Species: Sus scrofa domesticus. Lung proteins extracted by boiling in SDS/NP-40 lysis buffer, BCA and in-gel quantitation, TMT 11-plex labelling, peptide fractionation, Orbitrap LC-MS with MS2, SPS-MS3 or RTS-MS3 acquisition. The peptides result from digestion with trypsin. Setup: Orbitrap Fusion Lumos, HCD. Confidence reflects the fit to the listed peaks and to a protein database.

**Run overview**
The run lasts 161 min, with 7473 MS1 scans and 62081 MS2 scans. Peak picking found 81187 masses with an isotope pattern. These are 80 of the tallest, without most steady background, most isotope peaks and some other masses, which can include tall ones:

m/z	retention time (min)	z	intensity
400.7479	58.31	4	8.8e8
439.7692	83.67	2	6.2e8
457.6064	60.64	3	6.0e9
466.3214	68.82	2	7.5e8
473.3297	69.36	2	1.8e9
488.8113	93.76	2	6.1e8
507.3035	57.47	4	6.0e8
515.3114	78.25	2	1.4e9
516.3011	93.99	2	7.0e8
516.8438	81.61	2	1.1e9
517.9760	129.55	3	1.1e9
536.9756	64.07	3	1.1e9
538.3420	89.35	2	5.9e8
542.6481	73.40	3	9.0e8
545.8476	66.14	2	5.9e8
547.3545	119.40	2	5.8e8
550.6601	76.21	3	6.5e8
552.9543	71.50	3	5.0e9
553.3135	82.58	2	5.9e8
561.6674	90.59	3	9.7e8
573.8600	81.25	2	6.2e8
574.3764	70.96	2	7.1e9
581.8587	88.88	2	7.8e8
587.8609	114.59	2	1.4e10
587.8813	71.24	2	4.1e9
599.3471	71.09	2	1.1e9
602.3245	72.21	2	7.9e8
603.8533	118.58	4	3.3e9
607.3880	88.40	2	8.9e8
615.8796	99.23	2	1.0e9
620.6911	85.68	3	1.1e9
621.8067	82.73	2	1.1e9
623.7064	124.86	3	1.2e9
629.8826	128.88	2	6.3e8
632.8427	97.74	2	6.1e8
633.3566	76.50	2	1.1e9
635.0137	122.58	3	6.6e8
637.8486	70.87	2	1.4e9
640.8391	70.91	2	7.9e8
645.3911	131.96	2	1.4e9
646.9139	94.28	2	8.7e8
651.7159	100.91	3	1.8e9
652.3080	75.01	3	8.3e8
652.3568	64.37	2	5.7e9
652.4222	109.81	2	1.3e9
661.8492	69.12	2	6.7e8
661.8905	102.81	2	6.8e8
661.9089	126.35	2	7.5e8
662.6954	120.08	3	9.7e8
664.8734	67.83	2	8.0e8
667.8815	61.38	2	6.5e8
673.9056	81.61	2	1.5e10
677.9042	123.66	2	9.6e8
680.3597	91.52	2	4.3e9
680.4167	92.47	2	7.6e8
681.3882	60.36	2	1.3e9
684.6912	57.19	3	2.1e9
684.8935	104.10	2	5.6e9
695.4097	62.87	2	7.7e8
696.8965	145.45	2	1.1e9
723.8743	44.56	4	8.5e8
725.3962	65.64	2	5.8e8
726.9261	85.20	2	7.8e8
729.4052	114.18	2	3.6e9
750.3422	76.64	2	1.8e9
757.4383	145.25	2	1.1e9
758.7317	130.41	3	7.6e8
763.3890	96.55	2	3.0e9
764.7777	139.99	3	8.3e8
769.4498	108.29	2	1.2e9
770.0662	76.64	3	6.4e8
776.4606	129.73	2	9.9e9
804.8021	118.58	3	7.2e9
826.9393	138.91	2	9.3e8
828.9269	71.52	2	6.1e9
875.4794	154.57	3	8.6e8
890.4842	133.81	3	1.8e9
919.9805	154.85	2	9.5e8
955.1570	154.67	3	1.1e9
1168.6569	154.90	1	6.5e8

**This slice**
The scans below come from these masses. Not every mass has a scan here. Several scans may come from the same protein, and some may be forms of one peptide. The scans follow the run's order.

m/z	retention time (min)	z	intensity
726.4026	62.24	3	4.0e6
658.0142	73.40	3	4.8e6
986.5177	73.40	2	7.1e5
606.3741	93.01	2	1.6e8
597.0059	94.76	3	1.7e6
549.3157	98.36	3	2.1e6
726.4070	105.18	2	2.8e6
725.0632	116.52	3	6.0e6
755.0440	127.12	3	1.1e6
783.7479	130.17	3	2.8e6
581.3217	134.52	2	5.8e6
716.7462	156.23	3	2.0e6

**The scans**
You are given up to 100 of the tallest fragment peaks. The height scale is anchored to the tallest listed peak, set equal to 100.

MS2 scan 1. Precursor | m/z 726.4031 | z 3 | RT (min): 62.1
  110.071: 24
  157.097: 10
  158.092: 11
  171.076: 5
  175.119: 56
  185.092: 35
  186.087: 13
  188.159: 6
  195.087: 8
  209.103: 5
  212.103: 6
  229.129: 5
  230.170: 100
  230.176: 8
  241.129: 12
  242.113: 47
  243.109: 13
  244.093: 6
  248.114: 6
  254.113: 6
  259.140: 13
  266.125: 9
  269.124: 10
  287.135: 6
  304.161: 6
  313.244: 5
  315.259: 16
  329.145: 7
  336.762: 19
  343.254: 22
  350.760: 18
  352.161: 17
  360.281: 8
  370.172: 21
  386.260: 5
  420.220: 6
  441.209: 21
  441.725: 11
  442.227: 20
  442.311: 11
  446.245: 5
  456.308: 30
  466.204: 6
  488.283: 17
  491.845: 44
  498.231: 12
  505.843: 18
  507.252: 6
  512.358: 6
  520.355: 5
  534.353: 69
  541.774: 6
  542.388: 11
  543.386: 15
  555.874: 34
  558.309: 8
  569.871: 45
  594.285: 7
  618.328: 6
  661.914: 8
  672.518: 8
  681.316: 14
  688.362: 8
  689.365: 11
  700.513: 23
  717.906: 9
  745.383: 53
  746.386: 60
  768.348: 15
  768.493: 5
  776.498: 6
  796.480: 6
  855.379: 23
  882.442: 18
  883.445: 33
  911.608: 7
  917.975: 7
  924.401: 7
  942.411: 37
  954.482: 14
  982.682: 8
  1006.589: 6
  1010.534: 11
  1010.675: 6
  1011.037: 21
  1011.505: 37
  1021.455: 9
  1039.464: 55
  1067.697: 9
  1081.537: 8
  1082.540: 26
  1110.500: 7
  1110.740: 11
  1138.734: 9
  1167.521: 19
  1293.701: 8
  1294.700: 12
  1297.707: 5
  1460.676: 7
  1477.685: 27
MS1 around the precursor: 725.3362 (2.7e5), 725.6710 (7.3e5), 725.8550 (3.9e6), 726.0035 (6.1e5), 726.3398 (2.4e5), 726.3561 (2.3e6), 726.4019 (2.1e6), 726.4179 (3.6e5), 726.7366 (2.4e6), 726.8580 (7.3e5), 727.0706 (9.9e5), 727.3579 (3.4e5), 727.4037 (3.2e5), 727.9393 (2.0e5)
Sequence: (+229.16)-LK(+229.16)PGGVGAPSSSSSSSSAR
Probability correct: 99%
Marked peaks: 158.092: y1-17; 175.119: y1; 212.103: internal PGG; 229.129: y2-17; 230.170: intact tag; 315.259: a1; 343.254: b1; 350.760: b2(2+); 420.220: y4; 456.308: b5(2+); 505.843: b6(2+); 507.252: y5; 534.353: b7(2+); 569.871: b8(2+); 594.285: y6; 661.914: b10(2+); 672.518: a2; 681.316: y7; 700.513: b2; 768.348: y8; 855.379: y9; 911.608: b5; 917.975: y18(2+); 924.401: y10-18; 942.411: y10; 982.682: a6; 1010.675: b6; 1021.455: y11-18; 1039.464: y11; 1067.697: b7; 1110.500: y12; 1110.740: a8; 1138.734: b8; 1167.521: y13; 1477.685: y17

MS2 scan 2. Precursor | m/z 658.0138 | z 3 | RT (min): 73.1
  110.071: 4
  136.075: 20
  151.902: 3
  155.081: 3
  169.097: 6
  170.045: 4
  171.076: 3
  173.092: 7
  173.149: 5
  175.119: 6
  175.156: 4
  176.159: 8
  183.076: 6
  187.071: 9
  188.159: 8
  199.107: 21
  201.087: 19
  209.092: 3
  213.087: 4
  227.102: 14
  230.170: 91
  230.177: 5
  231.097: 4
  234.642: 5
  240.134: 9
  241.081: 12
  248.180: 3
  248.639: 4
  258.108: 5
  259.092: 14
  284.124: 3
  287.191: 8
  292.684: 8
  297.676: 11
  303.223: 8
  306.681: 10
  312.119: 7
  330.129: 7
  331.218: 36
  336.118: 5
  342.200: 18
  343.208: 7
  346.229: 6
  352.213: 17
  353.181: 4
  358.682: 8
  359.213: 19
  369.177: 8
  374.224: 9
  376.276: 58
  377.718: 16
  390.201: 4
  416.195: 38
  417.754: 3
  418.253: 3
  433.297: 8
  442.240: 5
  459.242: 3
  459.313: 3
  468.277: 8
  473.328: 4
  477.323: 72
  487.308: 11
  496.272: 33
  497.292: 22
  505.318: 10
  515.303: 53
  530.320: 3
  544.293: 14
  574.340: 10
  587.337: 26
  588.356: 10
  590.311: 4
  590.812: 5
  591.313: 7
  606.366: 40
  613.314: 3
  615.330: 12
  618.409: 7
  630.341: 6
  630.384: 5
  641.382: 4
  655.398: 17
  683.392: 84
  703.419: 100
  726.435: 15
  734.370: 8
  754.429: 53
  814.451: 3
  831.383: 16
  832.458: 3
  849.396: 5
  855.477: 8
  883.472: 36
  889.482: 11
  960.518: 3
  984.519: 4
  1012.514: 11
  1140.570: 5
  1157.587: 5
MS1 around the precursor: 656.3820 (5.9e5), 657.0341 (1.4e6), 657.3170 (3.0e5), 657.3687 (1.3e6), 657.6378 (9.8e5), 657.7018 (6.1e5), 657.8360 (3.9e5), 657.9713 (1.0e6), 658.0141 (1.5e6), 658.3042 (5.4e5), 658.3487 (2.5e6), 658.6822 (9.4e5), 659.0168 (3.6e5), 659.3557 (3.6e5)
Sequence: (+229.16)-TPSPAAEEAGEPETK(+229.16)
Probability correct: 99%
Marked peaks: 169.097: internal PA; 173.092: internal AE-28; 183.076: internal AE-18; 187.071: internal GE; 199.107: internal EP-28; 201.087: internal AE; 209.092: internal EP-18; 213.087: internal ET-18; 227.102: internal EP; 230.170: intact tag; 231.097: internal ET; 240.134: internal PAA; 241.081: internal EE-18; 258.108: internal EAG; 259.092: internal EE; 284.124: internal GEP; 303.223: a1; 312.119: internal AEE-18; 330.129: internal AEE; 331.218: b1; 343.208: y4-18(2+); 352.213: y4(2+); 353.181: internal PSPA; 369.177: internal PAAE; 376.276: y1; 459.313: y2-18; 477.323: y2; 487.308: a3; 497.292: b3-18; 515.303: b3; 588.356: y3-18; 606.366: y3; 655.398: a5; 683.392: b5; 703.419: y4; 726.435: a6; 754.429: b6; 814.451: y5-18; 832.458: y5; 855.477: a7; 883.472: b7; 889.482: y6; 960.518: y7; 984.519: a8; 1012.514: b8; 1140.570: b10

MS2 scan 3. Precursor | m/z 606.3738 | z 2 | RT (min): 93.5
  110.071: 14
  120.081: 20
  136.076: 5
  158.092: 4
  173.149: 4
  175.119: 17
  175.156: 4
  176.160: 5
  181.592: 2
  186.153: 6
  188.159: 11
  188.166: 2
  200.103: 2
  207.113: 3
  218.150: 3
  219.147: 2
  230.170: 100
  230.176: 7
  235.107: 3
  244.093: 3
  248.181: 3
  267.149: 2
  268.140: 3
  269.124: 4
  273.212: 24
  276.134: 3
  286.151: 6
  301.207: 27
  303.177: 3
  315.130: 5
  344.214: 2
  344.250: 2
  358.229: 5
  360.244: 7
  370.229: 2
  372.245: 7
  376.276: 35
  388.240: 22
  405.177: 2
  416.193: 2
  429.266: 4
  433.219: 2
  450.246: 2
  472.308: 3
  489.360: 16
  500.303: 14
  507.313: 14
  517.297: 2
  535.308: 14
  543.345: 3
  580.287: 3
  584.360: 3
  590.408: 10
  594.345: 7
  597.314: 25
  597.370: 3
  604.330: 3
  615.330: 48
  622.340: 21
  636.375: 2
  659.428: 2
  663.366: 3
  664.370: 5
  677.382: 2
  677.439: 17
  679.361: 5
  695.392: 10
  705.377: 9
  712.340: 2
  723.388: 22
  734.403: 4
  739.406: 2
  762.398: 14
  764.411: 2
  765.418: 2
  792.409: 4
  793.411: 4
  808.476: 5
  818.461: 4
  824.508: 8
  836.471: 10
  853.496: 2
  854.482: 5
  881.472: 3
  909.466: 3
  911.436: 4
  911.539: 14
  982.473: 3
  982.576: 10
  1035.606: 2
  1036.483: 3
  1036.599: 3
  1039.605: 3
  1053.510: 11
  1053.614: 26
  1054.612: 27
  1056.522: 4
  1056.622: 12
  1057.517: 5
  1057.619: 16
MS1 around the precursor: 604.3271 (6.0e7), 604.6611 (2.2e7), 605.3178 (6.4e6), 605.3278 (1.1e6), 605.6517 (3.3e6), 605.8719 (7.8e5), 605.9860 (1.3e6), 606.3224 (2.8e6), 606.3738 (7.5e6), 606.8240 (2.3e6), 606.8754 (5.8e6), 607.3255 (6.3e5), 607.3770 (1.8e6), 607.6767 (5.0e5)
Sequence: (+229.16)-ASFSTLK(+229.16)
Probability correct: 99%
Marked peaks: 120.081: imm. F; 230.170: intact tag; 273.212: a1; 301.207: b1; 360.244: a2; 370.229: b2-18; 376.276: y1; 388.240: b2; 489.360: y2; 507.313: a3; 517.297: b3-18; 535.308: b3; 590.408: y3; 594.345: a4; 597.370: precursor-18(2+); 604.330: b4-18; 622.340: b4; 659.428: y4-18; 677.439: y4; 695.392: a5; 705.377: b5-18; 723.388: b5; 808.476: a6; 818.461: b6-18; 824.508: y5; 836.471: b6; 911.539: y6

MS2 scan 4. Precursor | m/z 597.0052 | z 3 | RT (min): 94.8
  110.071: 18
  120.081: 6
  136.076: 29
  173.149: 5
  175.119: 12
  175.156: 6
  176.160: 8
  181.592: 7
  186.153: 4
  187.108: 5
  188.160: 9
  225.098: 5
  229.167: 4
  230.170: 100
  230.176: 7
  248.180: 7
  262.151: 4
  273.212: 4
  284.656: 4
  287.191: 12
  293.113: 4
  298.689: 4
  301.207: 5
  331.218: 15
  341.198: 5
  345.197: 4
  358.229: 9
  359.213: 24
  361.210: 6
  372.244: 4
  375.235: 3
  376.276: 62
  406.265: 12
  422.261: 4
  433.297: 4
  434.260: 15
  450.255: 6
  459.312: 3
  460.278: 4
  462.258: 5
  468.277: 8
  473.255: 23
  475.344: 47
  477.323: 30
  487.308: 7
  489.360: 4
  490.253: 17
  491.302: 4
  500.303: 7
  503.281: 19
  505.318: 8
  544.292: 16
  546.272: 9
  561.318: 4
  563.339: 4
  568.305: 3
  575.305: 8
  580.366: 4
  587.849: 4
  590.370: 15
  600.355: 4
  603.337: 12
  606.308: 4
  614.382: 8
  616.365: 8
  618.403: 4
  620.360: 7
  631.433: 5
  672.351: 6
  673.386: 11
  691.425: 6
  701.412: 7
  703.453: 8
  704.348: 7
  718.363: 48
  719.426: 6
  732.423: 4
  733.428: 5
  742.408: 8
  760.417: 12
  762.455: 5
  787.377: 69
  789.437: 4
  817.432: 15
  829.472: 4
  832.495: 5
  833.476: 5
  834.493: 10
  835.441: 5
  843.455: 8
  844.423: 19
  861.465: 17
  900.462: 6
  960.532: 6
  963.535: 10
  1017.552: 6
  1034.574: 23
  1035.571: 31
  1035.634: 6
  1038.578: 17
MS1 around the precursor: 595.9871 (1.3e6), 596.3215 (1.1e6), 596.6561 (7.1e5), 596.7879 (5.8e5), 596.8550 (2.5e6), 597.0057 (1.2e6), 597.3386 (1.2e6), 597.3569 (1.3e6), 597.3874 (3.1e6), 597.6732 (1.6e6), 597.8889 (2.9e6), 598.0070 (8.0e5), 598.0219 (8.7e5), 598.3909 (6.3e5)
Sequence: (+229.16)-GFS(-18.01)LGSTVQSHTK(+229.16)
Probability correct: 90%
Marked peaks: 110.071: imm. H; 120.081: imm. F; 230.170: intact tag; 287.191: b1; 298.689: y3-18(2+); 376.276: y1; 406.265: a2; 434.260: b2; 459.312: y2-18; 477.323: y2; 503.281: b3; 614.382: y3; 616.365: b4; 673.386: b5; 701.412: y4; 732.423: a6; 742.408: b6-18; 760.417: b6; 829.472: y5; 833.476: a7; 843.455: b7-18; 861.465: b7; 960.532: b8

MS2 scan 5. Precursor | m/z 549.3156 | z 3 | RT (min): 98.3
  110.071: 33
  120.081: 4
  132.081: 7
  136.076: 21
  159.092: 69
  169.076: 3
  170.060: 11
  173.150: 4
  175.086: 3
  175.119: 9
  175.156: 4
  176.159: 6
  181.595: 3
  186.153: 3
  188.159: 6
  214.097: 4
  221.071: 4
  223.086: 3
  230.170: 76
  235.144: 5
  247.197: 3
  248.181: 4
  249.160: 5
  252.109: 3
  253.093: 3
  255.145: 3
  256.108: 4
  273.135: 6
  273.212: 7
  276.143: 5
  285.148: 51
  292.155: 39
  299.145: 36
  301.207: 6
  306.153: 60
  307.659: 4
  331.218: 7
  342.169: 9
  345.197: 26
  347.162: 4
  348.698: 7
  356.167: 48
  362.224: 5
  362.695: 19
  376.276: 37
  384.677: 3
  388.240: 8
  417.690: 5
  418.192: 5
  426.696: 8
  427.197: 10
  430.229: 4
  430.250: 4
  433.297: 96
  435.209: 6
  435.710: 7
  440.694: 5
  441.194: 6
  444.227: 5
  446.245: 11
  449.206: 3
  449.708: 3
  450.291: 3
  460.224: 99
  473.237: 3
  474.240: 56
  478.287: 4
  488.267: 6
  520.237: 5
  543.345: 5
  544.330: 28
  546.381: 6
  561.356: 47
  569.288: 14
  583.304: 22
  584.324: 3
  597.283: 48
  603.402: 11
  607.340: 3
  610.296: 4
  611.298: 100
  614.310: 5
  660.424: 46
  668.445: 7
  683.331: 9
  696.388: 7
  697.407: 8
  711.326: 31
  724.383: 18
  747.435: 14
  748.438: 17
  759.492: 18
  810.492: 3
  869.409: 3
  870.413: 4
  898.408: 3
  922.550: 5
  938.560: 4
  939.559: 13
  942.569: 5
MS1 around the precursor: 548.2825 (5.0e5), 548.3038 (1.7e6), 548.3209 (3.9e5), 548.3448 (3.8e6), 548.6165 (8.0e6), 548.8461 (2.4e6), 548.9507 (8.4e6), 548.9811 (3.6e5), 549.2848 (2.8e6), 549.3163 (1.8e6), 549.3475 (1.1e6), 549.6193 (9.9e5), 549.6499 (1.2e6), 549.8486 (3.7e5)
Sequence: (+229.16)-DEHLYVGGLGK(+229.16)
Probability correct: 99%
Marked peaks: 110.071: imm. H; 136.076: imm. Y; 230.170: intact tag; 306.153: b3(2+); 345.197: b1; 362.695: b4(2+); 376.276: y1; 433.297: y2; 444.227: b5(2+); 446.245: a2; 474.240: b2; 546.381: y3; 583.304: a3; 603.402: y4; 611.298: b3; 660.424: y5; 696.388: a4; 724.383: b4; 759.492: y6; 922.550: y7
Probable second peptide in the scan: (+229.16)-DDHNWWQGK(+229.16) (3+, m/z 548.62): 460.224: b2; 561.356: y3; 597.283: b3; 711.326: b4; 747.435: y4

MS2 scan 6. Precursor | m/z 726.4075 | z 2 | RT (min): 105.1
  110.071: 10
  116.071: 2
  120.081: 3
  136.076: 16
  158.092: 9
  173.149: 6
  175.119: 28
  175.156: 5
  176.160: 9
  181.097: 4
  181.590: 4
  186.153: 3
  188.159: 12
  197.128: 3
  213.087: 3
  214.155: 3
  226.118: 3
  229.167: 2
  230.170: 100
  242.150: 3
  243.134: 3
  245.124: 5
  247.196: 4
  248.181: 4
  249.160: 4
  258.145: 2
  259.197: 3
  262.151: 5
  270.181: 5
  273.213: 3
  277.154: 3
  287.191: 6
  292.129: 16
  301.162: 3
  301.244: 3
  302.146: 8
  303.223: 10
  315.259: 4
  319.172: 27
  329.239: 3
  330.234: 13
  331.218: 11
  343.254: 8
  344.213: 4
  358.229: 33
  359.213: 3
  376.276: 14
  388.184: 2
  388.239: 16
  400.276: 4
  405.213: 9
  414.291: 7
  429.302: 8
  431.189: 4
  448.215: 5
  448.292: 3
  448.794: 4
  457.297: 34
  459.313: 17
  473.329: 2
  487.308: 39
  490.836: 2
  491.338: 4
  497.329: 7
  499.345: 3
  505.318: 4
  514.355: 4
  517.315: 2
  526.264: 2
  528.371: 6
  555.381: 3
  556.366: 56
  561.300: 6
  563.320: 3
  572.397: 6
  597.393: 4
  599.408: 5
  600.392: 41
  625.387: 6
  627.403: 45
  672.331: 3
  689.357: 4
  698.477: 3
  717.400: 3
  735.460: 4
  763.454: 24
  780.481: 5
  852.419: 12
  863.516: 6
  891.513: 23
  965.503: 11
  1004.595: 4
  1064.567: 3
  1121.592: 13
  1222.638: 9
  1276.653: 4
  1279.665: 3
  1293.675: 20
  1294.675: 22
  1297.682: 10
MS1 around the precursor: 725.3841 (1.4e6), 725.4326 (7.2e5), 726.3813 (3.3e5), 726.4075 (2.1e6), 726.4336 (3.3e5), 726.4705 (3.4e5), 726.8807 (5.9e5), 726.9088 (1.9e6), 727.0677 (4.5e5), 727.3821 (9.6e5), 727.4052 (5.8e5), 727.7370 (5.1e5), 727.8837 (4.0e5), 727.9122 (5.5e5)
Sequence: (+229.16)-TGVIYQIEGSR
Probability correct: 99%
Marked peaks: 136.076: imm. Y; 158.092: y1-17; 175.119: y1; 230.170: intact tag; 245.124: y2-17; 262.151: y2; 270.181: internal GVI; 301.162: y3-18; 302.146: y3-17; 303.223: a1; 319.172: y3; 331.218: b1; 388.239: b2; 405.213: internal IYQ; 431.189: y4-17; 448.215: y4; 459.313: a3; 487.308: b3; 561.300: y5; 572.397: a4; 600.392: b4; 672.331: y6-17; 689.357: y6; 717.400: precursor-18(2+); 735.460: a5; 763.454: b5; 852.419: y7; 863.516: a6; 891.513: b6; 965.503: y8; 1004.595: b7; 1064.567: y9; 1121.592: y10

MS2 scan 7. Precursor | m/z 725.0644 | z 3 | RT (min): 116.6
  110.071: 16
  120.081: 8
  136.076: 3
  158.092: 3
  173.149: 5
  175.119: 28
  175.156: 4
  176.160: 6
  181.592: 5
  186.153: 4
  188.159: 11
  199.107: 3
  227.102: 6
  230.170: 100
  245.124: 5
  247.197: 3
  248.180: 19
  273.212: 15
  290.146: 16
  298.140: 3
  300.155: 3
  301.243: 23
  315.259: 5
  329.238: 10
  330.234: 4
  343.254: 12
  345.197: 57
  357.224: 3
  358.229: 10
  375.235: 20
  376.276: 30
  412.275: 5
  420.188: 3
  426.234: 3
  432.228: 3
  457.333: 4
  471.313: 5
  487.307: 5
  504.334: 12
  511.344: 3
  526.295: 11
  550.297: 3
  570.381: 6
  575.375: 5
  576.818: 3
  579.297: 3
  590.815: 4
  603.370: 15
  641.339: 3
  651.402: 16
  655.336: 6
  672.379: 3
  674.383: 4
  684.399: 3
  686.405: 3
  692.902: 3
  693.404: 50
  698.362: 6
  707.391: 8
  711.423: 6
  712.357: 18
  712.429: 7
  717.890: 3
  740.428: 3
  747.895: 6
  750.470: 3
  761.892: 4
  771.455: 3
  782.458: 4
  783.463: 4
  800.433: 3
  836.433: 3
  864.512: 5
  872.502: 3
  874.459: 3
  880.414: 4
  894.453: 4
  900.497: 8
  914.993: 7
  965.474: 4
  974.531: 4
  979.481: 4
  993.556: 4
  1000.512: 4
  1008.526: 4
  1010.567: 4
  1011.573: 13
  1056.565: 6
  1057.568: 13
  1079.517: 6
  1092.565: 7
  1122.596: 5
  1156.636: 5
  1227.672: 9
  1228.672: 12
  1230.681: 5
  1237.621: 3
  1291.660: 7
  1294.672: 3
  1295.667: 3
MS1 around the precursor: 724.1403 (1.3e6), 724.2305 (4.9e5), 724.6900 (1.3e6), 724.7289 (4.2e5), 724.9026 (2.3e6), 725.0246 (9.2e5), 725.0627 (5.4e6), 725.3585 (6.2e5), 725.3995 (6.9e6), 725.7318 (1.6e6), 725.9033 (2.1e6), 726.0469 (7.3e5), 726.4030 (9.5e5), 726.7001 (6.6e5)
Sequence: (+229.16)-N(+0.98)SFK(+229.16)DEENVFQK(+229.16)
Probability correct: 99%
Marked peaks: 120.081: imm. F; 230.170: intact tag; 345.197: b1; 376.276: y1; 432.228: b2; 487.307: y2-17; 504.334: y2; 526.295: b5(2+); 579.297: b3; 590.815: b6(2+); 651.402: y3; 655.336: b7(2+); 707.391: internal SFK(+229.16)D; 712.357: b8(2+); 750.470: y4; 761.892: b9(2+); 864.512: y5; 914.993: y11(2+); 993.556: y6; 1122.596: y7; 1237.621: y8; 1291.660: b7-18

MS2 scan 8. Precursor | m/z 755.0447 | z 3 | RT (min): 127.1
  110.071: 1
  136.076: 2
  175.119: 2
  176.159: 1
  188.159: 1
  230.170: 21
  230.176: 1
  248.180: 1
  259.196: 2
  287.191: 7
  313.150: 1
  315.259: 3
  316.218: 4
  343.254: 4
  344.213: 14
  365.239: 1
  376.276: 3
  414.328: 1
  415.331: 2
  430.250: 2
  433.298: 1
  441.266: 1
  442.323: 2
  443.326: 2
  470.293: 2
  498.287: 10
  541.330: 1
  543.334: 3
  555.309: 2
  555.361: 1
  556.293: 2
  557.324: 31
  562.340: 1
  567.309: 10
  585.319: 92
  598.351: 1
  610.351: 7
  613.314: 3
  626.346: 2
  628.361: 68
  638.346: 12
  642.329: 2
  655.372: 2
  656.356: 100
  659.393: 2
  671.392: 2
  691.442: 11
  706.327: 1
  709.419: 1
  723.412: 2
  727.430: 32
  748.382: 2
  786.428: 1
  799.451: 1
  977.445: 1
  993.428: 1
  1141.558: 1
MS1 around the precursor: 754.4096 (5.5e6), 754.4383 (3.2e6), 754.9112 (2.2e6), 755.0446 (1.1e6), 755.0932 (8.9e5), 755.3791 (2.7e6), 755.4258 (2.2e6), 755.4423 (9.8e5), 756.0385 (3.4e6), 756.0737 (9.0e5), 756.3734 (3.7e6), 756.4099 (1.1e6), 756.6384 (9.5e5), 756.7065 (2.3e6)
Sequence: (+229.16)-NPDGYC(+57.02)GLGGTGVAC(+57.02)PLGIR
Probability correct: 90%
Marked peaks: 136.076: imm. Y; 175.119: y1; 230.170: intact tag; 316.218: a1; 344.213: b1; 441.266: b2; 555.361: y5; 556.293: b3; 585.319: a4; 613.314: b4; 786.428: y7; 993.428: b7
Probable second peptide in the scan: (+229.16)-M(+15.99)DVDVGDIDIEC(+57.02)PEGK(+229.16) (3+, m/z 756.04): 376.276: y1; 433.298: y2; 562.340: y3; 659.393: y4; 706.327: b4; 977.445: b7

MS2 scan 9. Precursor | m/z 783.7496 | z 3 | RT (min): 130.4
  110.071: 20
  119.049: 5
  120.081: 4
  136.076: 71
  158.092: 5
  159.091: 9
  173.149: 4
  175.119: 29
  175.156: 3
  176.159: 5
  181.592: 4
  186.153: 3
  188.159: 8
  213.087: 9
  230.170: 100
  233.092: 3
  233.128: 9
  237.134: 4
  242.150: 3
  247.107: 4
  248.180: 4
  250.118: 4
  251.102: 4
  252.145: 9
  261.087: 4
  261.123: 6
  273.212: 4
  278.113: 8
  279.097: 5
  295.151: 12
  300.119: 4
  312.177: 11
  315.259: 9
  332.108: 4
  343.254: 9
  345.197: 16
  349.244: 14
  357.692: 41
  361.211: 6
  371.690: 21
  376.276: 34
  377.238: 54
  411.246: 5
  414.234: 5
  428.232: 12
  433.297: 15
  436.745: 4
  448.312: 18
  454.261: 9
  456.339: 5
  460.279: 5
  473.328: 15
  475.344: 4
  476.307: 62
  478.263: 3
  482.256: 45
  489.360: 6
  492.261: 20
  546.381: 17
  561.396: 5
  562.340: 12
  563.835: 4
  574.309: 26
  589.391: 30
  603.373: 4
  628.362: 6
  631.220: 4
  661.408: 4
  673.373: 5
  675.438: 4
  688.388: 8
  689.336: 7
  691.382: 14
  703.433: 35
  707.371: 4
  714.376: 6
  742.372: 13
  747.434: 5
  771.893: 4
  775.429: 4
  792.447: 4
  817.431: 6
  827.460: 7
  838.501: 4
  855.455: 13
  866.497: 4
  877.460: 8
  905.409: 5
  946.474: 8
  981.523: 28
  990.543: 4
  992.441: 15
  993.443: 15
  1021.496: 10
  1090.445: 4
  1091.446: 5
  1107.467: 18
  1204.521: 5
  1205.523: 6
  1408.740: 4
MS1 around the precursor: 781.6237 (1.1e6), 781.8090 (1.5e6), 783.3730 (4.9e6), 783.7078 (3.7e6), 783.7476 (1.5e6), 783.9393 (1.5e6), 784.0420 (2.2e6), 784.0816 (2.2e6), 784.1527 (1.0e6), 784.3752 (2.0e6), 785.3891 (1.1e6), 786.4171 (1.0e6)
Sequence: (+229.16)-DHPYIQYNVLWEEGK(+229.16)
Probability correct: 99%
Marked peaks: 110.071: imm. H; 136.076: imm. Y; 159.091: imm. W; 230.170: intact tag; 345.197: b1; 371.690: b4(2+); 376.276: y1; 428.232: b5(2+); 433.297: y2; 454.261: a2; 482.256: b2; 492.261: b6(2+); 562.340: y3; 673.373: y4-18; 691.382: y4; 714.376: a4; 742.372: b4; 827.460: a5; 855.455: b5; 877.460: y5; 990.543: y6
Probable second peptide in the scan: (+229.16)-IGNNFMDGLK(+229.16) (2+, m/z 783.94): 489.360: y2; 546.381: y3; 628.362: b4; 661.408: y4; 775.429: b5; 792.447: y5; 1021.496: b7

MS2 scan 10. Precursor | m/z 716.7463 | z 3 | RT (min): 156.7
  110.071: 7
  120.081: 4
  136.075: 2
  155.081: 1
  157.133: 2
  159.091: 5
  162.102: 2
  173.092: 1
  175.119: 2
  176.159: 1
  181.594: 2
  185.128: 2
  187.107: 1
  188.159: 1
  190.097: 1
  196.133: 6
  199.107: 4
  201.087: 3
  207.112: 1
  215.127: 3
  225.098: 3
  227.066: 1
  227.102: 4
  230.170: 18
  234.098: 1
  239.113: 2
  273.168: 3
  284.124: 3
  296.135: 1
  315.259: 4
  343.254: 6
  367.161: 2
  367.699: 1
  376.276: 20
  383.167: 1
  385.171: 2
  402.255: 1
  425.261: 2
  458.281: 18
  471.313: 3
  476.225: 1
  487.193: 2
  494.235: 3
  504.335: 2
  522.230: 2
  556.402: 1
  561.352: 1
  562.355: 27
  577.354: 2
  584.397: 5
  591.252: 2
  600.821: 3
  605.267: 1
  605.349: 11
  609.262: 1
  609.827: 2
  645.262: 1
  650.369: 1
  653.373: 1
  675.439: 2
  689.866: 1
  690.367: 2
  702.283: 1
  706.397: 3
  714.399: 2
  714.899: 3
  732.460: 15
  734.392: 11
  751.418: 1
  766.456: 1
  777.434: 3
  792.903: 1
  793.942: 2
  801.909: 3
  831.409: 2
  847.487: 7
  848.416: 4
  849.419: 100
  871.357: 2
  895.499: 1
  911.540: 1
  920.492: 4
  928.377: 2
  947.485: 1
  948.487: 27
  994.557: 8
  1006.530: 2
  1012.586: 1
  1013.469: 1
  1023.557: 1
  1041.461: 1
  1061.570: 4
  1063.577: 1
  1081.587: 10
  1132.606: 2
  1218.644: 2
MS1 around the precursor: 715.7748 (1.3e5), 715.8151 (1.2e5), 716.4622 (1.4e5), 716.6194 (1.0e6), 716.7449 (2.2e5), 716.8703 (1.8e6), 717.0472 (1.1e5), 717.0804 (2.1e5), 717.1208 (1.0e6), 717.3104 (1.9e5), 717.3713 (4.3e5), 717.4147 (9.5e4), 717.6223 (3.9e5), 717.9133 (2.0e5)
Sequence: (+229.16)-LQLPTETLQELLDLHR
Probability correct: 90%
Marked peaks: 110.071: imm. H; 175.119: y1; 230.170: intact tag; 315.259: a1; 343.254: b1; 425.261: y3; 471.313: b2; 556.402: a3; 584.397: b3; 653.373: y5; 734.392: y12(2+); 766.456: y6; 895.499: y7; 911.540: b6; 1006.530: y8-17; 1012.586: b7; 1023.557: y8
Probable second peptide in the scan: (+229.16)-IDFEDVIAEPEGTHSFDGIWK(+229.16) (4+, m/z 716.62): 376.276: y1; 458.281: b2; 562.355: y2; 605.349: b3; 675.439: y3; 732.460: y4; 847.487: y5; 849.419: b5; 948.487: b6; 994.557: y6; 1061.570: b7; 1081.587: y7; 1132.606: b8; 1218.644: y8

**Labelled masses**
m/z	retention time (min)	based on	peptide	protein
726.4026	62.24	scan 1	(+229.16)-LK(+229.16)PGGVGAPSSSSSSSSAR	SYMPK
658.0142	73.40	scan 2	(+229.16)-TPSPAAEEAGEPETK(+229.16)	SYMPK
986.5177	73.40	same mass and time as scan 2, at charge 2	(+229.16)-TPSPAAEEAGEPETK(+229.16)	SYMPK
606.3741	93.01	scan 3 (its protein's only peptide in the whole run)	(+229.16)-ASFSTLK(+229.16)	METTL7A (rests on one peptide)
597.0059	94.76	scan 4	(+229.16)-GFS(-18.01)LGSTVQSHTK(+229.16)	GBP1
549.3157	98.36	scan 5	(+229.16)-DEHLYVGGLGK(+229.16)	Soluble calcium-activated nucleotidase 1 (A0A8D2BQQ2)
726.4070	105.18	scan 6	(+229.16)-TGVIYQIEGSR	Soluble calcium-activated nucleotidase 1 (A0A8D2BQQ2)
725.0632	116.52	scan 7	(+229.16)-N(+0.98)SFK(+229.16)DEENVFQK(+229.16)	GBP1
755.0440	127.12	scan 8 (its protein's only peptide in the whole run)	(+229.16)-NPDGYC(+57.02)GLGGTGVAC(+57.02)PLGIR	MSRA (rests on one peptide)
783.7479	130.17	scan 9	(+229.16)-DHPYIQYNVLWEEGK(+229.16)	SYMPK
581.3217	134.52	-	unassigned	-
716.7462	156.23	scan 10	(+229.16)-LQLPTETLQELLDLHR	GBP1

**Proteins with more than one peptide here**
- Scans 1, 2 and 9: 3 peptides of Symplekin (SYMPK, A0A4X1VWG2). These scans cover residues 219-233, 1159-1177 and 1254-1268 of its 1271 residues.
- Scans 4, 7 and 10: 3 peptides of Guanylate binding protein 1 (GBP1, W5TZE9). These scans cover residues 64-76, 340-355 and 368-379 of its 590 residues.
- Scans 5 and 6: 2 peptides of Soluble calcium-activated nucleotidase 1 (A0A8D2BQQ2). These scans cover residues 228-238 and 265-275 of its 445 residues.